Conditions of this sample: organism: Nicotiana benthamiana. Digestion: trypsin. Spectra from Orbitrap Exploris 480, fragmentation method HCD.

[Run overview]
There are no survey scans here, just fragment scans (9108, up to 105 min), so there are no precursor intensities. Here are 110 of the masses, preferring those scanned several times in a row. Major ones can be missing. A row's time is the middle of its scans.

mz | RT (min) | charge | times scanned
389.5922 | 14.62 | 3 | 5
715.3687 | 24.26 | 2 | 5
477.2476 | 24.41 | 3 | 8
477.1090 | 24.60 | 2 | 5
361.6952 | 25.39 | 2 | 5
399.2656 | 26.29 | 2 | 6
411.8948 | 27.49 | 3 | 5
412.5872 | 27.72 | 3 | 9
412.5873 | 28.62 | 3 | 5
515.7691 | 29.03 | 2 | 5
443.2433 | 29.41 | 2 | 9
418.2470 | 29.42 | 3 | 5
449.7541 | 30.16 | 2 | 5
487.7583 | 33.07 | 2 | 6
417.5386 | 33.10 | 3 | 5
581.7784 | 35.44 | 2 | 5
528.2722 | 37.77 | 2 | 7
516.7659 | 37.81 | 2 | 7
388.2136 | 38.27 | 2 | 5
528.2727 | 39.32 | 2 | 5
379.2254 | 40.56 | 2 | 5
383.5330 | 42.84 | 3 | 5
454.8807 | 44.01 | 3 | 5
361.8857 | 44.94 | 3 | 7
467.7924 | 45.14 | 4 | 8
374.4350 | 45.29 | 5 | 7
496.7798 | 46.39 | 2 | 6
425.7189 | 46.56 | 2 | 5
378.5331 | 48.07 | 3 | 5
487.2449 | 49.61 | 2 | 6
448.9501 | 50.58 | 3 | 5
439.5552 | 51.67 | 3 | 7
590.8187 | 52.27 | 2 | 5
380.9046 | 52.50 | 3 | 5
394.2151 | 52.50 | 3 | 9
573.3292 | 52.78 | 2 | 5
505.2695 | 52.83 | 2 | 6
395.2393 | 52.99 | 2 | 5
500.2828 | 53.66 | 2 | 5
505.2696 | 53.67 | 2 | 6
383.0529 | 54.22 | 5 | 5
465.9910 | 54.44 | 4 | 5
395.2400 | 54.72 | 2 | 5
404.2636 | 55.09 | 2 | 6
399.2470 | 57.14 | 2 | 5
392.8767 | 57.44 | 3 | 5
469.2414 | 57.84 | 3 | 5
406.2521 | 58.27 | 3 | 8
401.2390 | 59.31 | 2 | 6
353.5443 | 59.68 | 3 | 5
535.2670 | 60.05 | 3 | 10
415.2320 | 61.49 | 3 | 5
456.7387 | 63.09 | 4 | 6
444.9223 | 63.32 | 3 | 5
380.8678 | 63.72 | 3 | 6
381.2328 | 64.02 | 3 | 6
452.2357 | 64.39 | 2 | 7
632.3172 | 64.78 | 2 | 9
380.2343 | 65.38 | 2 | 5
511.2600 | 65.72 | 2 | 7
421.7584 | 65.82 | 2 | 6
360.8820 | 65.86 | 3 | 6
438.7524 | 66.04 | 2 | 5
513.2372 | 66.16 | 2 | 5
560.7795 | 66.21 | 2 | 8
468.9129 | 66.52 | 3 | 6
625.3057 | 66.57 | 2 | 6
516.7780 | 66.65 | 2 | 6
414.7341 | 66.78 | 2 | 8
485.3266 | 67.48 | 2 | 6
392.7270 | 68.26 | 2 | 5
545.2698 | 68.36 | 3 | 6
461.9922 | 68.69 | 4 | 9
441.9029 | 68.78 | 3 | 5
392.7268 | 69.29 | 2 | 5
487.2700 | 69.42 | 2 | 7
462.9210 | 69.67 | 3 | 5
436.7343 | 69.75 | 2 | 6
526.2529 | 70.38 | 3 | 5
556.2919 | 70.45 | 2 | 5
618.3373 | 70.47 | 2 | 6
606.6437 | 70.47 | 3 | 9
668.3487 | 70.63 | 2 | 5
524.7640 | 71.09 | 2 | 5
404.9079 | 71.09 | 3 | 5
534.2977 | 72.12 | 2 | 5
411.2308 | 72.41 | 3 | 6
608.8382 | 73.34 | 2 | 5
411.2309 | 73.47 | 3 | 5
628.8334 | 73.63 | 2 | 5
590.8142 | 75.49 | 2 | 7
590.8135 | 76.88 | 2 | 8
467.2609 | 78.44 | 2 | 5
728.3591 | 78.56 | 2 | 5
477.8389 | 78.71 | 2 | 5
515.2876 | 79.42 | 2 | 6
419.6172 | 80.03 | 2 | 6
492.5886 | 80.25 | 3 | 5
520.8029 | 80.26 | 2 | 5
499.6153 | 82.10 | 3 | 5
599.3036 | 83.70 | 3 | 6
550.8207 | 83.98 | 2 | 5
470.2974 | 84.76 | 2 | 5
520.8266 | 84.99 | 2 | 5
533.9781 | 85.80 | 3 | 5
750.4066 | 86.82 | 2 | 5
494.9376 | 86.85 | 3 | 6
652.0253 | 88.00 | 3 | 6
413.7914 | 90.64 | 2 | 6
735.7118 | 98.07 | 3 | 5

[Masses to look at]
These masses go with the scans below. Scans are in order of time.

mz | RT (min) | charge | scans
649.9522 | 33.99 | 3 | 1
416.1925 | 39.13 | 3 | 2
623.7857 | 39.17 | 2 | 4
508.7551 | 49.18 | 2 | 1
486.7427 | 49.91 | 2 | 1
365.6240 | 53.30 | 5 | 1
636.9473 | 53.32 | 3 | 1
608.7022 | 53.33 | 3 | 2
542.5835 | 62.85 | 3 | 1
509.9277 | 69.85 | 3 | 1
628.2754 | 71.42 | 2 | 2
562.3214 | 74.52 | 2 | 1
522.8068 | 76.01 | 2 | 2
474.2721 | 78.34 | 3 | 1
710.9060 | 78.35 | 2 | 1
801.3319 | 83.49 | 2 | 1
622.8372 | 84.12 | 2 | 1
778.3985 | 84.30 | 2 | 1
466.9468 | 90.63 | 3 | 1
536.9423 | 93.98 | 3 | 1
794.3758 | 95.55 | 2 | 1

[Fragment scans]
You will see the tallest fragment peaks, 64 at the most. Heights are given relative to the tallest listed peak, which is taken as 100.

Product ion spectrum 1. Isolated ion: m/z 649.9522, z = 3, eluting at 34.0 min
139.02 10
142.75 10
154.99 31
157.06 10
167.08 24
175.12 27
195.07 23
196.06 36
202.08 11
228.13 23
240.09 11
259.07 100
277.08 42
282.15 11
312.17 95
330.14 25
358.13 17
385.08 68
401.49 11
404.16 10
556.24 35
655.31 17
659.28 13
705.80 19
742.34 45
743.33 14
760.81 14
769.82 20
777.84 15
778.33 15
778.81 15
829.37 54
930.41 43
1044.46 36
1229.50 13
What it could be:
- EM(ox)VQQSNANTSSVEDHR (confidence 0.99)
Peak labels:
- 175.12: y1+
- 202.08: int(SN)
- 228.13: int(VQ)
- 259.07: b2-H2O+
- 277.08: b2+
- 312.17: y2+
- 358.13: b3-H2O+
- 556.24: y4+
- 655.31: y5+
- 742.34: y6+
- 777.84: y14-H2O++
- 778.33: y14-NH3++
- 829.37: y7+
- 930.41: y8+
- 1044.46: y9+

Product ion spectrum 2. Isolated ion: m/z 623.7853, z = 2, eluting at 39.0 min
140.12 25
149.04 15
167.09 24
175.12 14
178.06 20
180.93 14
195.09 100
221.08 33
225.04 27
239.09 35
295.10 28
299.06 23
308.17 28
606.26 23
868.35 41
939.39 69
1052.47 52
What it could be:
- GHLAYEC(cam)PSGR (confidence 0.90)
Peak labels:
- 167.09: a2+
- 175.12: y1+
- 195.09: b2+
- 308.17: b3+
- 868.35: y7+
- 939.39: y8+
- 1052.47: y9+

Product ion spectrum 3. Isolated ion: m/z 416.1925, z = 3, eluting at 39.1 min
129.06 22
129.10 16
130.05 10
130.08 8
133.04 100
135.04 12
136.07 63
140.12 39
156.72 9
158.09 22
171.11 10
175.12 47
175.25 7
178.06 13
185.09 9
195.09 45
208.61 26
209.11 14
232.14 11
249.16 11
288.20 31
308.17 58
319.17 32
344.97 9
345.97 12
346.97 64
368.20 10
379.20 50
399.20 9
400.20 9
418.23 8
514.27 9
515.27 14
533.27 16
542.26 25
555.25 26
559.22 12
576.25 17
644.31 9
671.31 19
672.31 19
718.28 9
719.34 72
Same neutral mass as scan 2, in a different charge state and at about the same time. The peaks in common include scan 2's b2+, b3+ and y1+.
What it could be:
- GHLAYEC(cam)PSGR (confidence 0.99)
Peak labels:
- 133.04: imm(C(cam))
- 136.07: imm(Y)
- 158.09: y1-NH3+
- 175.12: y1+
- 185.09: int(PS)
- 195.09: b2+
- 208.61: y4++
- 209.11: y4++ 13C
- 232.14: y2+
- 308.17: b3+
- 319.17: y3+
- 379.20: b4+
- 542.26: b5+
- 559.22: y5-NH3+
- 576.25: y5+
- 671.31: b6+

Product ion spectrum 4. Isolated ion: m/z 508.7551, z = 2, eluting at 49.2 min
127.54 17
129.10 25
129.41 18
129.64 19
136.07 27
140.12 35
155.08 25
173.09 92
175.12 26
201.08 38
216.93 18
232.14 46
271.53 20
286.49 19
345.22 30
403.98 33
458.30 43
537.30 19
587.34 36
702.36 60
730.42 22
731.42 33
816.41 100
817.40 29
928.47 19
What it could be:
- AENDEILGR (confidence 0.99)
Peak labels:
- 173.09: a2+
- 175.12: y1+
- 201.08: b2+
- 232.14: y2+
- 345.22: y3+
- 458.30: y4+
- 587.34: y5+
- 702.36: y6+
- 816.41: y7+

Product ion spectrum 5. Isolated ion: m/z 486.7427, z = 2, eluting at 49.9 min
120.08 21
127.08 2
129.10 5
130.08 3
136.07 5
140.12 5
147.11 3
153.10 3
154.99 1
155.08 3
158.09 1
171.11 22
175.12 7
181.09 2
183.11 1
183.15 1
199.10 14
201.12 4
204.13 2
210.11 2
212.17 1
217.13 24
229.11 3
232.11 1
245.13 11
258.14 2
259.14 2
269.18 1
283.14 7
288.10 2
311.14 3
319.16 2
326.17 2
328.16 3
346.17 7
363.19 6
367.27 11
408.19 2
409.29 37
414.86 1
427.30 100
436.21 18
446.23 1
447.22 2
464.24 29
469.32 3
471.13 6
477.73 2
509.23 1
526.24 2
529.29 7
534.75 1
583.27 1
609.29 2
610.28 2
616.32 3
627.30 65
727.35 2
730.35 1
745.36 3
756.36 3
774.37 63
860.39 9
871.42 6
What it could be:
- TPFYTSTR (confidence 0.99)
Peak labels:
- 120.08: imm(F)
- 136.07: imm(Y)
- 158.09: y1-NH3+
- 171.11: a2+
- 175.12: y1+
- 181.09: b2-H2O+
- 199.10: b2+
- 217.13: int(PF-CO)
- 245.13: int(PF)
- 259.14: y2-NH3+
- 283.14: int(FY-CO)
- 311.14: int(FY)
- 328.16: b3-H2O+
- 346.17: b3+
- 363.19: y3+
- 408.19: int(PFY)
- 436.21: y7++
- 446.23: y4-H2O+
- 447.22: y4-NH3+
- 464.24: y4+
- 477.73: precursor-H2O++
- 509.23: b4+
- 609.29: y5-H2O+
- 610.28: b5+
- 627.30: y5+
- 756.36: y6-H2O+
- 774.37: y6+
- 871.42: y7+
Probable second peptide in the scan: IDESPLDGK/2 at m/z 487.24, with y1+ 147.11, y2+ 204.13, b2+ 229.11, y3+ 319.16, y5+ 529.29, y6+ 616.32, y7+ 745.36, y8+ 860.39

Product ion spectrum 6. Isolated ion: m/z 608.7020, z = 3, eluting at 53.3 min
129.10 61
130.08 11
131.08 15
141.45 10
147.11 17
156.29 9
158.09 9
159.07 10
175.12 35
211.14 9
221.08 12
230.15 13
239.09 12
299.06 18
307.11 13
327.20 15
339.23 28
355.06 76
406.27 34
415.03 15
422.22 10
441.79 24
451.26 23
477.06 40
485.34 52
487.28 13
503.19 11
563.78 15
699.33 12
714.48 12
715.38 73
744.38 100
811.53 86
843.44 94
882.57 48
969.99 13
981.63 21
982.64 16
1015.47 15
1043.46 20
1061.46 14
What it could be:
- SATKVDAAVVAPTKPLKK (confidence 0.99)
Peak labels:
- 129.10: y1-H2O+
- 130.08: y1-NH3+
- 131.08: a2+
- 147.11: y1+
- 159.07: b2+
- 211.14: int(PL)
- 230.15: int(TK)
- 327.20: int(PTK)
- 339.23: int(KPL)
- 406.27: y7++
- 422.22: b9++
- 441.79: y8++
- 485.34: y4+
- 487.28: b5+
- 714.48: y6+
- 744.38: b8+
- 811.53: y7+
- 843.44: b9+
- 882.57: y8+
- 981.63: y9+

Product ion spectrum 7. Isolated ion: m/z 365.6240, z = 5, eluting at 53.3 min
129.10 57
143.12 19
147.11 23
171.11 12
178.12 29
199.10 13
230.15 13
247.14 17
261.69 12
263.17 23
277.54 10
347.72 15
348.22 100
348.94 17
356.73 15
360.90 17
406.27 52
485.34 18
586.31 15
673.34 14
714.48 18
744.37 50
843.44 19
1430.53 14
Same neutral mass as scan 6, in a different charge state and at about the same time. Shared peaks include that scan's b8+, b9+, y1+, y4+, y6+ and y7++.
What it could be:
- SATKVDAAVVAPTKPLKK (confidence 0.90)
Peak labels:
- 129.10: y1-H2O+
- 147.11: y1+
- 360.90: y10+++
- 406.27: y7++
- 485.34: y4+
- 673.34: b7+
- 714.48: y6+
- 744.37: b8+
- 843.44: b9+

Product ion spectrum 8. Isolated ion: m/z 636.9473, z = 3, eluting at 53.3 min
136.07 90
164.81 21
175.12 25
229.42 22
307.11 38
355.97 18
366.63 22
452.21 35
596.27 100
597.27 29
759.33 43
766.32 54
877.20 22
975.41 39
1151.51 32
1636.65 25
What it could be:
- KSEYEEPASEYGSGYGR (confidence 0.90)
Peak labels:
- 136.07: imm(Y)
- 175.12: y1+
- 596.27: y6+
- 759.33: y7+
- 766.32: b6+
- 975.41: y9+

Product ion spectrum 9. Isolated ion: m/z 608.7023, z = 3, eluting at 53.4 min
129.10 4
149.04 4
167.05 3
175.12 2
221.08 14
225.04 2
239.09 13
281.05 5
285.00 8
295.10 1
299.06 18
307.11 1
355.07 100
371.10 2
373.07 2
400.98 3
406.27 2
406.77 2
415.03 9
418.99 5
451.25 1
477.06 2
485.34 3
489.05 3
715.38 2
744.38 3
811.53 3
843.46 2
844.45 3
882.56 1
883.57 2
Same precursor as scan 6 and at about the same time. Shared peaks include scan 6's b8+, b9+, y4+, y7+, y7++ and y8+.
What it could be:
- SATKVDAAVVAPTKPLKK (confidence 0.90)
Peak labels:
- 129.10: y1-H2O+
- 406.27: y7++
- 485.34: y4+
- 744.38: b8+
- 811.53: y7+
- 843.46: b9+
- 882.56: y8+

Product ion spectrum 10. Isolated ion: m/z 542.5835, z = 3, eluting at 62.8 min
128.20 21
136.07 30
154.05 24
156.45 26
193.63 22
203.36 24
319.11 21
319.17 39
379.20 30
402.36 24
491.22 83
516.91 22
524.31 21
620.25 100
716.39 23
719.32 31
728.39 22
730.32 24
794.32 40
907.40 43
What it could be:
- GGM(ox)NRFDLVEGDGSR (confidence 0.90)
Peak labels:
- 319.11: int(GM(ox)N)
- 491.22: y5+
- 620.25: y6+
- 794.32: b7+
- 907.40: b8+

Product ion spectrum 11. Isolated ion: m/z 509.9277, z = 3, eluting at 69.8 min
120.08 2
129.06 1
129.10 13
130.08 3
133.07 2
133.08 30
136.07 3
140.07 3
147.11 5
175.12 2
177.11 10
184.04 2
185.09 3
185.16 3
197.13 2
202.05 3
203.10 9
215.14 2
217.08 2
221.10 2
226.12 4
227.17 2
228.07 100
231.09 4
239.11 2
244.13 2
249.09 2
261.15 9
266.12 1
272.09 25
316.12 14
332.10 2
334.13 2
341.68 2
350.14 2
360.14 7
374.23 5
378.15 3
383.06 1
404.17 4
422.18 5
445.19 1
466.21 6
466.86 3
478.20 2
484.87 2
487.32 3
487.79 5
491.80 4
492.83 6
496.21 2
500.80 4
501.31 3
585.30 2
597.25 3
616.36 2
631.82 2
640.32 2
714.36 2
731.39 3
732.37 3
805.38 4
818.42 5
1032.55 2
What it could be:
- TEQHTLSDELLNK (confidence 0.99)
Peak labels:
- 129.10: y1-H2O+
- 130.08: y1-NH3+
- 147.11: y1+
- 203.10: a2+
- 231.09: b2+
- 244.13: y2-NH3+
- 261.15: y2+
- 374.23: y3+
- 478.20: b4-H2O+
- 487.32: y4+
- 496.21: b4+
- 616.36: y5+
- 714.36: y6-NH3+
- 731.39: y6+
- 818.42: y7+
- 1032.55: y9+

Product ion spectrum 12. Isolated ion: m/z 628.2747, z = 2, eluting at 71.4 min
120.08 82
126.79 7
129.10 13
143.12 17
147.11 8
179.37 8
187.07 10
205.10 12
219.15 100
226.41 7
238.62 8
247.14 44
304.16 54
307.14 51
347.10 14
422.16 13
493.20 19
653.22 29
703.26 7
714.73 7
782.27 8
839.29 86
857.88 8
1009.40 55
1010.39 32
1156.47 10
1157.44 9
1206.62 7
What it could be:
- VFGIGEC(cam)ADC(cam)K (confidence 0.99)
Peak labels:
- 120.08: imm(F)
- 129.10: y1-H2O+
- 147.11: y1+
- 187.07: int(GE)
- 205.10: int(FG)
- 219.15: a2+
- 247.14: b2+
- 304.16: b3+
- 307.14: y2+
- 347.10: int(GEC(cam))
- 422.16: y3+
- 493.20: y4+
- 653.22: y5+
- 782.27: y6+
- 839.29: y7+
- 1009.40: y9+
- 1156.47: y10+

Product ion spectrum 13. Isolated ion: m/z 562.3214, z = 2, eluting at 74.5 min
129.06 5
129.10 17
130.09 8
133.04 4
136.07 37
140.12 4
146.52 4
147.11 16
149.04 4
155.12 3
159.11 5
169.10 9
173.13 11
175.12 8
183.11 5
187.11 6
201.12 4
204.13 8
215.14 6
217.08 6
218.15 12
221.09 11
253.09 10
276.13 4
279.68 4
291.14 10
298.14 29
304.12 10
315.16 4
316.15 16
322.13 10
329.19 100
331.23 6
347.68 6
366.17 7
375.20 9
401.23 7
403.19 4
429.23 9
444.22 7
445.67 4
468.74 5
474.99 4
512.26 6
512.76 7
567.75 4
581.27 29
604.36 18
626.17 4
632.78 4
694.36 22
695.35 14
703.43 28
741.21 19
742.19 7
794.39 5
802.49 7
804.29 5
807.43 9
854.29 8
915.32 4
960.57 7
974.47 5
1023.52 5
What it could be:
- YGTVVSSVIAK (confidence 0.99)
Peak labels:
- 129.10: y1-H2O+
- 130.09: y1-NH3+
- 136.07: imm(Y)
- 147.11: y1+
- 201.12: y2-NH3+
- 218.15: y2+
- 221.09: b2+
- 304.12: b3-H2O+
- 322.13: b3+
- 331.23: y3+
- 403.19: b4-H2O+
- 604.36: y6+
- 703.43: y7+
- 802.49: y8+
- 960.57: y10+

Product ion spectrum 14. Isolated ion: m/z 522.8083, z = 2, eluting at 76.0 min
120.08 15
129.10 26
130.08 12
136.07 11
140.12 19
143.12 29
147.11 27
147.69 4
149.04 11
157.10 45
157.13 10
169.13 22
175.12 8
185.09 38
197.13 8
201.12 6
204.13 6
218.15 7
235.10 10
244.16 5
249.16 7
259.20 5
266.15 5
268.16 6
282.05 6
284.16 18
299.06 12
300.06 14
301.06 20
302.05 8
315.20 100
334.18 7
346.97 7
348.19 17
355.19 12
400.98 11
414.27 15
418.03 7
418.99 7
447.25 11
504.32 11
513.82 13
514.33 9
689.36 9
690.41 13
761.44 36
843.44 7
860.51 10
What it could be:
- SPVAYIVPAK (confidence 0.99)
Peak labels:
- 129.10: y1-H2O+
- 130.08: y1-NH3+
- 136.07: imm(Y)
- 147.11: y1+
- 157.10: a2+
- 169.13: int(PV-CO)
- 185.09: b2+
- 197.13: int(PV)
- 201.12: y2-NH3+
- 218.15: y2+
- 235.10: int(AY)
- 266.15: b3-H2O+
- 268.16: int(PVA)
- 284.16: b3+
- 315.20: y3+
- 348.19: int(AYI)
- 355.19: b4+
- 414.27: y4+
- 447.25: int(VAYI)
- 690.41: y6+
- 761.44: y7+
- 860.51: y8+

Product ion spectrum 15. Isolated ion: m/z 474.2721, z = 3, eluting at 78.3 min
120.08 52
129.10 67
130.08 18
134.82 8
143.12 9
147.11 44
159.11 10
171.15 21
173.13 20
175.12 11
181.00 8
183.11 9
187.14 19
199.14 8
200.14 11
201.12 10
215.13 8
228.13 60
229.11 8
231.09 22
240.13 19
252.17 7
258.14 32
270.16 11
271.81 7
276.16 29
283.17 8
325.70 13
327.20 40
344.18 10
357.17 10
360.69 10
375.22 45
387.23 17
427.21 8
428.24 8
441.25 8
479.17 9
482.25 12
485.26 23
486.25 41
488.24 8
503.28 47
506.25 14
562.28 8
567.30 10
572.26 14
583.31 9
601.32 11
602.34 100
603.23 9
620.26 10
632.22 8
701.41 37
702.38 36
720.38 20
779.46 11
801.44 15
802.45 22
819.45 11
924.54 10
What it could be:
- FKTELTVVQVEK (confidence 0.99)
Peak labels:
- 120.08: imm(F)
- 129.10: y1-H2O+
- 130.08: y1-NH3+
- 147.11: y1+
- 171.15: int(VV-CO)
- 173.13: int(TV-CO)
- 183.11: int(TV-H2O)
- 187.14: int(LT-CO)
- 199.14: int(VV)
- 200.14: int(VQ-CO)
- 201.12: int(TV)
- 215.13: int(LT)
- 228.13: int(VQ)
- 231.09: int(TE)
- 258.14: y2-H2O+
- 327.20: int(VVQ)
- 344.18: int(TEL)
- 357.17: int(QVE)
- 360.69: b6++
- 375.22: y3+
- 485.26: y4-H2O+
- 486.25: y4-NH3+
- 503.28: y4+
- 506.25: b4+
- 602.34: y5+
- 701.41: y6+
- 720.38: b6+
- 801.44: b7-H2O+
- 819.45: b7+

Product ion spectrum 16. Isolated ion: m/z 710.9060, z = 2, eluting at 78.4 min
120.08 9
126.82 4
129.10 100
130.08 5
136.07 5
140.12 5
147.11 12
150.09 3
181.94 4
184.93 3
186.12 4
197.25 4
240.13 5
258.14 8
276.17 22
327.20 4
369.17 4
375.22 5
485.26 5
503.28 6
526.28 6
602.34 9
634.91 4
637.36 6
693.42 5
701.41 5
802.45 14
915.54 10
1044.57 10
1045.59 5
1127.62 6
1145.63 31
Same neutral mass as scan 15, in a different charge state and at about the same time. The peaks in common include scan 15's y1+, y3+, y4+ and y6+.
What it could be:
- FKTELTVVQVEK (confidence 0.99)
Peak labels:
- 120.08: imm(F)
- 129.10: y1-H2O+
- 130.08: y1-NH3+
- 147.11: y1+
- 258.14: y2-H2O+
- 276.17: b2+
- 375.22: y3+
- 485.26: y4-H2O+
- 503.28: y4+
- 637.36: y11++
- 701.41: y6+
- 802.45: y7+
- 915.54: y8+
- 1044.57: y9+
- 1127.62: y10-H2O+
- 1145.63: y10+

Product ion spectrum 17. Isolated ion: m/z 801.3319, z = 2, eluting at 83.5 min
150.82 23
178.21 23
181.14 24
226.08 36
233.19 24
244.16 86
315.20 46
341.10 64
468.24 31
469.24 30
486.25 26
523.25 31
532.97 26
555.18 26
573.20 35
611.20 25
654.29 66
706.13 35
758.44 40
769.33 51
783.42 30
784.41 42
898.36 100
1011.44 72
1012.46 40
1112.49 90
What it could be:
- ENDMTLEDMYNAR (confidence 0.99)
Peak labels:
- 226.08: b2-H2O+
- 341.10: b3-H2O+
- 523.25: y4+
- 573.20: b5-H2O+
- 654.29: y5+
- 769.33: y6+
- 898.36: y7+
- 1011.44: y8+
- 1112.49: y9+

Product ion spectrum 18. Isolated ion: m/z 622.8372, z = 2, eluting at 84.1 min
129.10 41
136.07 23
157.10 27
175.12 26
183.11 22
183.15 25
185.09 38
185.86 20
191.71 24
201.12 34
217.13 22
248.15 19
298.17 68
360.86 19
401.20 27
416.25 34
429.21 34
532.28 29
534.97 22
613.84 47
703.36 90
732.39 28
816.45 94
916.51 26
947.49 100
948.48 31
What it could be:
- SPIMIATDVAAR (confidence 0.99)
Peak labels:
- 157.10: a2+
- 175.12: y1+
- 185.09: b2+
- 298.17: b3+
- 416.25: y4+
- 429.21: b4+
- 703.36: y7+
- 816.45: y8+
- 947.49: y9+

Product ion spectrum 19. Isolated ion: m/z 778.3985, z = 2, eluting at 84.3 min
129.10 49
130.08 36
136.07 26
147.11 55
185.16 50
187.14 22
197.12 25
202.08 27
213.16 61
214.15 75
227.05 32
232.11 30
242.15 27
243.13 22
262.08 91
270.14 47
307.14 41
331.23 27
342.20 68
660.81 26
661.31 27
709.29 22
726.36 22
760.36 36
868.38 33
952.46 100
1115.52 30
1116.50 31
What it could be:
- VLEVYPESYETVK (confidence 0.99)
Peak labels:
- 129.10: y1-H2O+
- 130.08: y1-NH3+
- 136.07: imm(Y)
- 147.11: y1+
- 185.16: a2+
- 213.16: b2+
- 342.20: b3+
- 726.36: y6+
- 952.46: y8+
- 1115.52: y9+

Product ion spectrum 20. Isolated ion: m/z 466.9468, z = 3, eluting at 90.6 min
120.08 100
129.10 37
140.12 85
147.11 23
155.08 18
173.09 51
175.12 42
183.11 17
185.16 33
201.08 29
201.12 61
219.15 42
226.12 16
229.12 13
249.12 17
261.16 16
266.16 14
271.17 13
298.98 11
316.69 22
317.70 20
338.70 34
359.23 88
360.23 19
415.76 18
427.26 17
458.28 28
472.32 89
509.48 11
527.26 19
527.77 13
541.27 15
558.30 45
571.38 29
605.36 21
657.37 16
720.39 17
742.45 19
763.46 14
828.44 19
What it could be:
- KANLMVGNVLALR (confidence 0.99)
Peak labels:
- 175.12: y1+
- 183.11: b2-NH3+
- 271.17: y2-NH3+
- 359.23: y3+
- 427.26: b4+
- 472.32: y4+
- 541.27: b5-NH3+
- 558.30: b5+
- 571.38: y5+
- 657.37: b6+
- 742.45: y7+
- 828.44: b8+

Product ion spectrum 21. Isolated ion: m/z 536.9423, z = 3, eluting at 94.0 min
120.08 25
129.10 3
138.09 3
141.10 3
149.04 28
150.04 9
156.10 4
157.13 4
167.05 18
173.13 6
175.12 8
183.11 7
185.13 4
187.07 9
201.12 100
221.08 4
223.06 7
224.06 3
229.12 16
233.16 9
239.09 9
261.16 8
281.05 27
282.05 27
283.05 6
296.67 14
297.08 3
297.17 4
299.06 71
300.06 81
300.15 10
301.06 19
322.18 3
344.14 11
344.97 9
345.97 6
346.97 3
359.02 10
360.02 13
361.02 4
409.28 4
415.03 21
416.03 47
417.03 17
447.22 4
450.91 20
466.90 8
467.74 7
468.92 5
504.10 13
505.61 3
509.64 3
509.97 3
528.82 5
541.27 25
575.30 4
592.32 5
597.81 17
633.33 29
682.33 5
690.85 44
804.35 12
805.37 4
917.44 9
What it could be:
- DLDALFLNDNRFR (confidence 0.99)
Peak labels:
- 120.08: imm(F)
- 175.12: y1+
- 201.12: a2+
- 229.12: b2+
- 296.67: y4++
- 300.15: int(LDA)
- 322.18: y2+
- 344.14: b3+
- 447.22: int(DALF)
- 467.74: y7++
- 541.27: y8++
- 575.30: y4-NH3+
- 592.32: y4+
- 597.81: y9++
- 633.33: y10++
- 682.33: y11-NH3++
- 690.85: y11++
- 917.44: y7-NH3+

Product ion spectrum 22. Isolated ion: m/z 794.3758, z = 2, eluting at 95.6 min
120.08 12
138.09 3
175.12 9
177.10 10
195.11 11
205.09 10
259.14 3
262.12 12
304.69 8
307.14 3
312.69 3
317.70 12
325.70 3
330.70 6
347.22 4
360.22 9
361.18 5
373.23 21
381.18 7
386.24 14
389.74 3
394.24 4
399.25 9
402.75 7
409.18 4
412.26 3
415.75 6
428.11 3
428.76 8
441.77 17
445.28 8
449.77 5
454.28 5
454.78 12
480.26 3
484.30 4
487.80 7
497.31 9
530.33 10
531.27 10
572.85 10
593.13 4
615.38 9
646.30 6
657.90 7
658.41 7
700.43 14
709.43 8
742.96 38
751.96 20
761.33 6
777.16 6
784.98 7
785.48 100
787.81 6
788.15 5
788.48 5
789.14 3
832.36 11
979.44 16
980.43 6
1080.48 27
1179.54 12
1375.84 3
What it could be:
- GFGFVTFADDGVAER (confidence 0.99)
Peak labels:
- 120.08: imm(F)
- 175.12: y1+
- 177.10: a2+
- 205.09: b2+
- 262.12: b3+
- 409.18: b4+
- 531.27: y5+
- 646.30: y6+
- 761.33: y7+
- 832.36: y8+
- 979.44: y9+
- 1080.48: y10+
- 1179.54: y11+

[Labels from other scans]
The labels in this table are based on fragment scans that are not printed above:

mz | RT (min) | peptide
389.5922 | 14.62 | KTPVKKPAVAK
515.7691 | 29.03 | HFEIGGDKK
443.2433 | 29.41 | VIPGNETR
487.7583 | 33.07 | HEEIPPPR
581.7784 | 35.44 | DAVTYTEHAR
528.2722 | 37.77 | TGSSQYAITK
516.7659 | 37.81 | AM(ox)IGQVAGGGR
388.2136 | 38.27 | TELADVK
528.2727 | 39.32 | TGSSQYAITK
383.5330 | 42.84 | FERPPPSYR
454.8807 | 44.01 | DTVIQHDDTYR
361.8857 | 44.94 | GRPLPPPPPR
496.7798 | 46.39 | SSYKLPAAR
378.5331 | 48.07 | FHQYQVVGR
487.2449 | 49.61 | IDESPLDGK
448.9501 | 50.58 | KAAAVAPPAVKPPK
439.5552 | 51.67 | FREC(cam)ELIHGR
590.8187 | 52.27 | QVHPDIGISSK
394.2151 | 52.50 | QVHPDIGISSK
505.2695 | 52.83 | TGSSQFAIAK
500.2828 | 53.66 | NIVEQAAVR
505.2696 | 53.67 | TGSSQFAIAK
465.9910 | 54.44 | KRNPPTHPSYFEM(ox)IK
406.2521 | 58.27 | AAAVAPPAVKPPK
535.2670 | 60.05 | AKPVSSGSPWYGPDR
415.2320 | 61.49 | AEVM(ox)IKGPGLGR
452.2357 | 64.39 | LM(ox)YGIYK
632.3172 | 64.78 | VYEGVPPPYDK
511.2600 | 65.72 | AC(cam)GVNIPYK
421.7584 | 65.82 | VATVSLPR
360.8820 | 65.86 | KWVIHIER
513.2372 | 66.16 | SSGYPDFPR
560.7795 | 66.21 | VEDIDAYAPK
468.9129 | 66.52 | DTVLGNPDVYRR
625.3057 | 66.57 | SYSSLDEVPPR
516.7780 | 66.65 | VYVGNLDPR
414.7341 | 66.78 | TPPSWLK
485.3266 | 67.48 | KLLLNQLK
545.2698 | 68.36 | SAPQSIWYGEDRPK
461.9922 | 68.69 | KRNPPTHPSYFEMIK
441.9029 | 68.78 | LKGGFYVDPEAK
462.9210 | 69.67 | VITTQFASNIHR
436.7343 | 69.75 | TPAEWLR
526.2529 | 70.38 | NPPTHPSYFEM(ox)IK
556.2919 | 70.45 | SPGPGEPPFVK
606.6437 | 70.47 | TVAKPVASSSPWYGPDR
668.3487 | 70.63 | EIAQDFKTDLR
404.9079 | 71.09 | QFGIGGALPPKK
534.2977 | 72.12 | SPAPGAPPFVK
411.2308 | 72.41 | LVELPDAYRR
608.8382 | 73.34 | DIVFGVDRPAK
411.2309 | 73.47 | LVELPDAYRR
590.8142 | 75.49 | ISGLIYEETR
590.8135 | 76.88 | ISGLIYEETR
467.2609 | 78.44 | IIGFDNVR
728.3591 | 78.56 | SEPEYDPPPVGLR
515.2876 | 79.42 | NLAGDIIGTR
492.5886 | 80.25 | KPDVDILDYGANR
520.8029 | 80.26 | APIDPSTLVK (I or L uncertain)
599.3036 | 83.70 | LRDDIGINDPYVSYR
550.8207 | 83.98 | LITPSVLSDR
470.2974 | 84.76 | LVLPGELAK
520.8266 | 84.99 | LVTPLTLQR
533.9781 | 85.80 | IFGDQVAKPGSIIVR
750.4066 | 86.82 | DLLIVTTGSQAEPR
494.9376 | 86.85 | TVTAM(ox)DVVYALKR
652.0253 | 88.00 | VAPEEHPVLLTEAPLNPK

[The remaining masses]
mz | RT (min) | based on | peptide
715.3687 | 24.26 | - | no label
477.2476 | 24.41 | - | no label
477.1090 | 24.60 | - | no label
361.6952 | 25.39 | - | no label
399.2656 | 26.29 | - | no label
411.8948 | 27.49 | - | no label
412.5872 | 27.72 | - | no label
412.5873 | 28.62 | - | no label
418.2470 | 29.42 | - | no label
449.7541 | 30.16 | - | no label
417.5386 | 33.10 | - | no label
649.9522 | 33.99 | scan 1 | EM(ox)VQQSNANTSSVEDHR
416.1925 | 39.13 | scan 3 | GHLAYEC(cam)PSGR
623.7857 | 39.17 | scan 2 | GHLAYEC(cam)PSGR
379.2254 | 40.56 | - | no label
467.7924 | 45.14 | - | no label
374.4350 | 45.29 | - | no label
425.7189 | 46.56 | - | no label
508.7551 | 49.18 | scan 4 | AENDEILGR
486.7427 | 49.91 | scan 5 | TPFYTSTR
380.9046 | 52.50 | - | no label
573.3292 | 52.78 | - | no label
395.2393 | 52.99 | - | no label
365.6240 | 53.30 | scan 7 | SATKVDAAVVAPTKPLKK
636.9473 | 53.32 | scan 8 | KSEYEEPASEYGSGYGR
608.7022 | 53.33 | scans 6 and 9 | SATKVDAAVVAPTKPLKK
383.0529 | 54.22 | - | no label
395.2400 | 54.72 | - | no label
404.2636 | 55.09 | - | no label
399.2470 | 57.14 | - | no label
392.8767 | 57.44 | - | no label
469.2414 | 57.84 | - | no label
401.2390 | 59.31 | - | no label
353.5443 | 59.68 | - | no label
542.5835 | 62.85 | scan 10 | GGM(ox)NRFDLVEGDGSR
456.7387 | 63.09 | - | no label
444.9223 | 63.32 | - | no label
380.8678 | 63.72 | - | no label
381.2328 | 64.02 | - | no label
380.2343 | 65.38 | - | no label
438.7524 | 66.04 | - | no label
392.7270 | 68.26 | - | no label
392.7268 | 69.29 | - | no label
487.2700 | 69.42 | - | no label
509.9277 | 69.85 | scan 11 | TEQHTLSDELLNK
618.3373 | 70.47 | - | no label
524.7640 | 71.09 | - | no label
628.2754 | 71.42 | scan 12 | VFGIGEC(cam)ADC(cam)K
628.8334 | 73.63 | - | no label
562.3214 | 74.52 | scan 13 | YGTVVSSVIAK
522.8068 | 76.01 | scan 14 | SPVAYIVPAK
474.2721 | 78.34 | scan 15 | FKTELTVVQVEK
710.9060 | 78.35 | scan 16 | FKTELTVVQVEK
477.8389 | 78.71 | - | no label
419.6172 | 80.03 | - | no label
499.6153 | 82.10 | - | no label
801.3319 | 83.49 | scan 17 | ENDMTLEDMYNAR
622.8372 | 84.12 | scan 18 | SPIMIATDVAAR
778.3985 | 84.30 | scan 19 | VLEVYPESYETVK
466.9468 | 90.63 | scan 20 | KANLMVGNVLALR
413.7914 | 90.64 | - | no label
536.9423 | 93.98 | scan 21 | DLDALFLNDNRFR
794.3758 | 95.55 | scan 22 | GFGFVTFADDGVAER
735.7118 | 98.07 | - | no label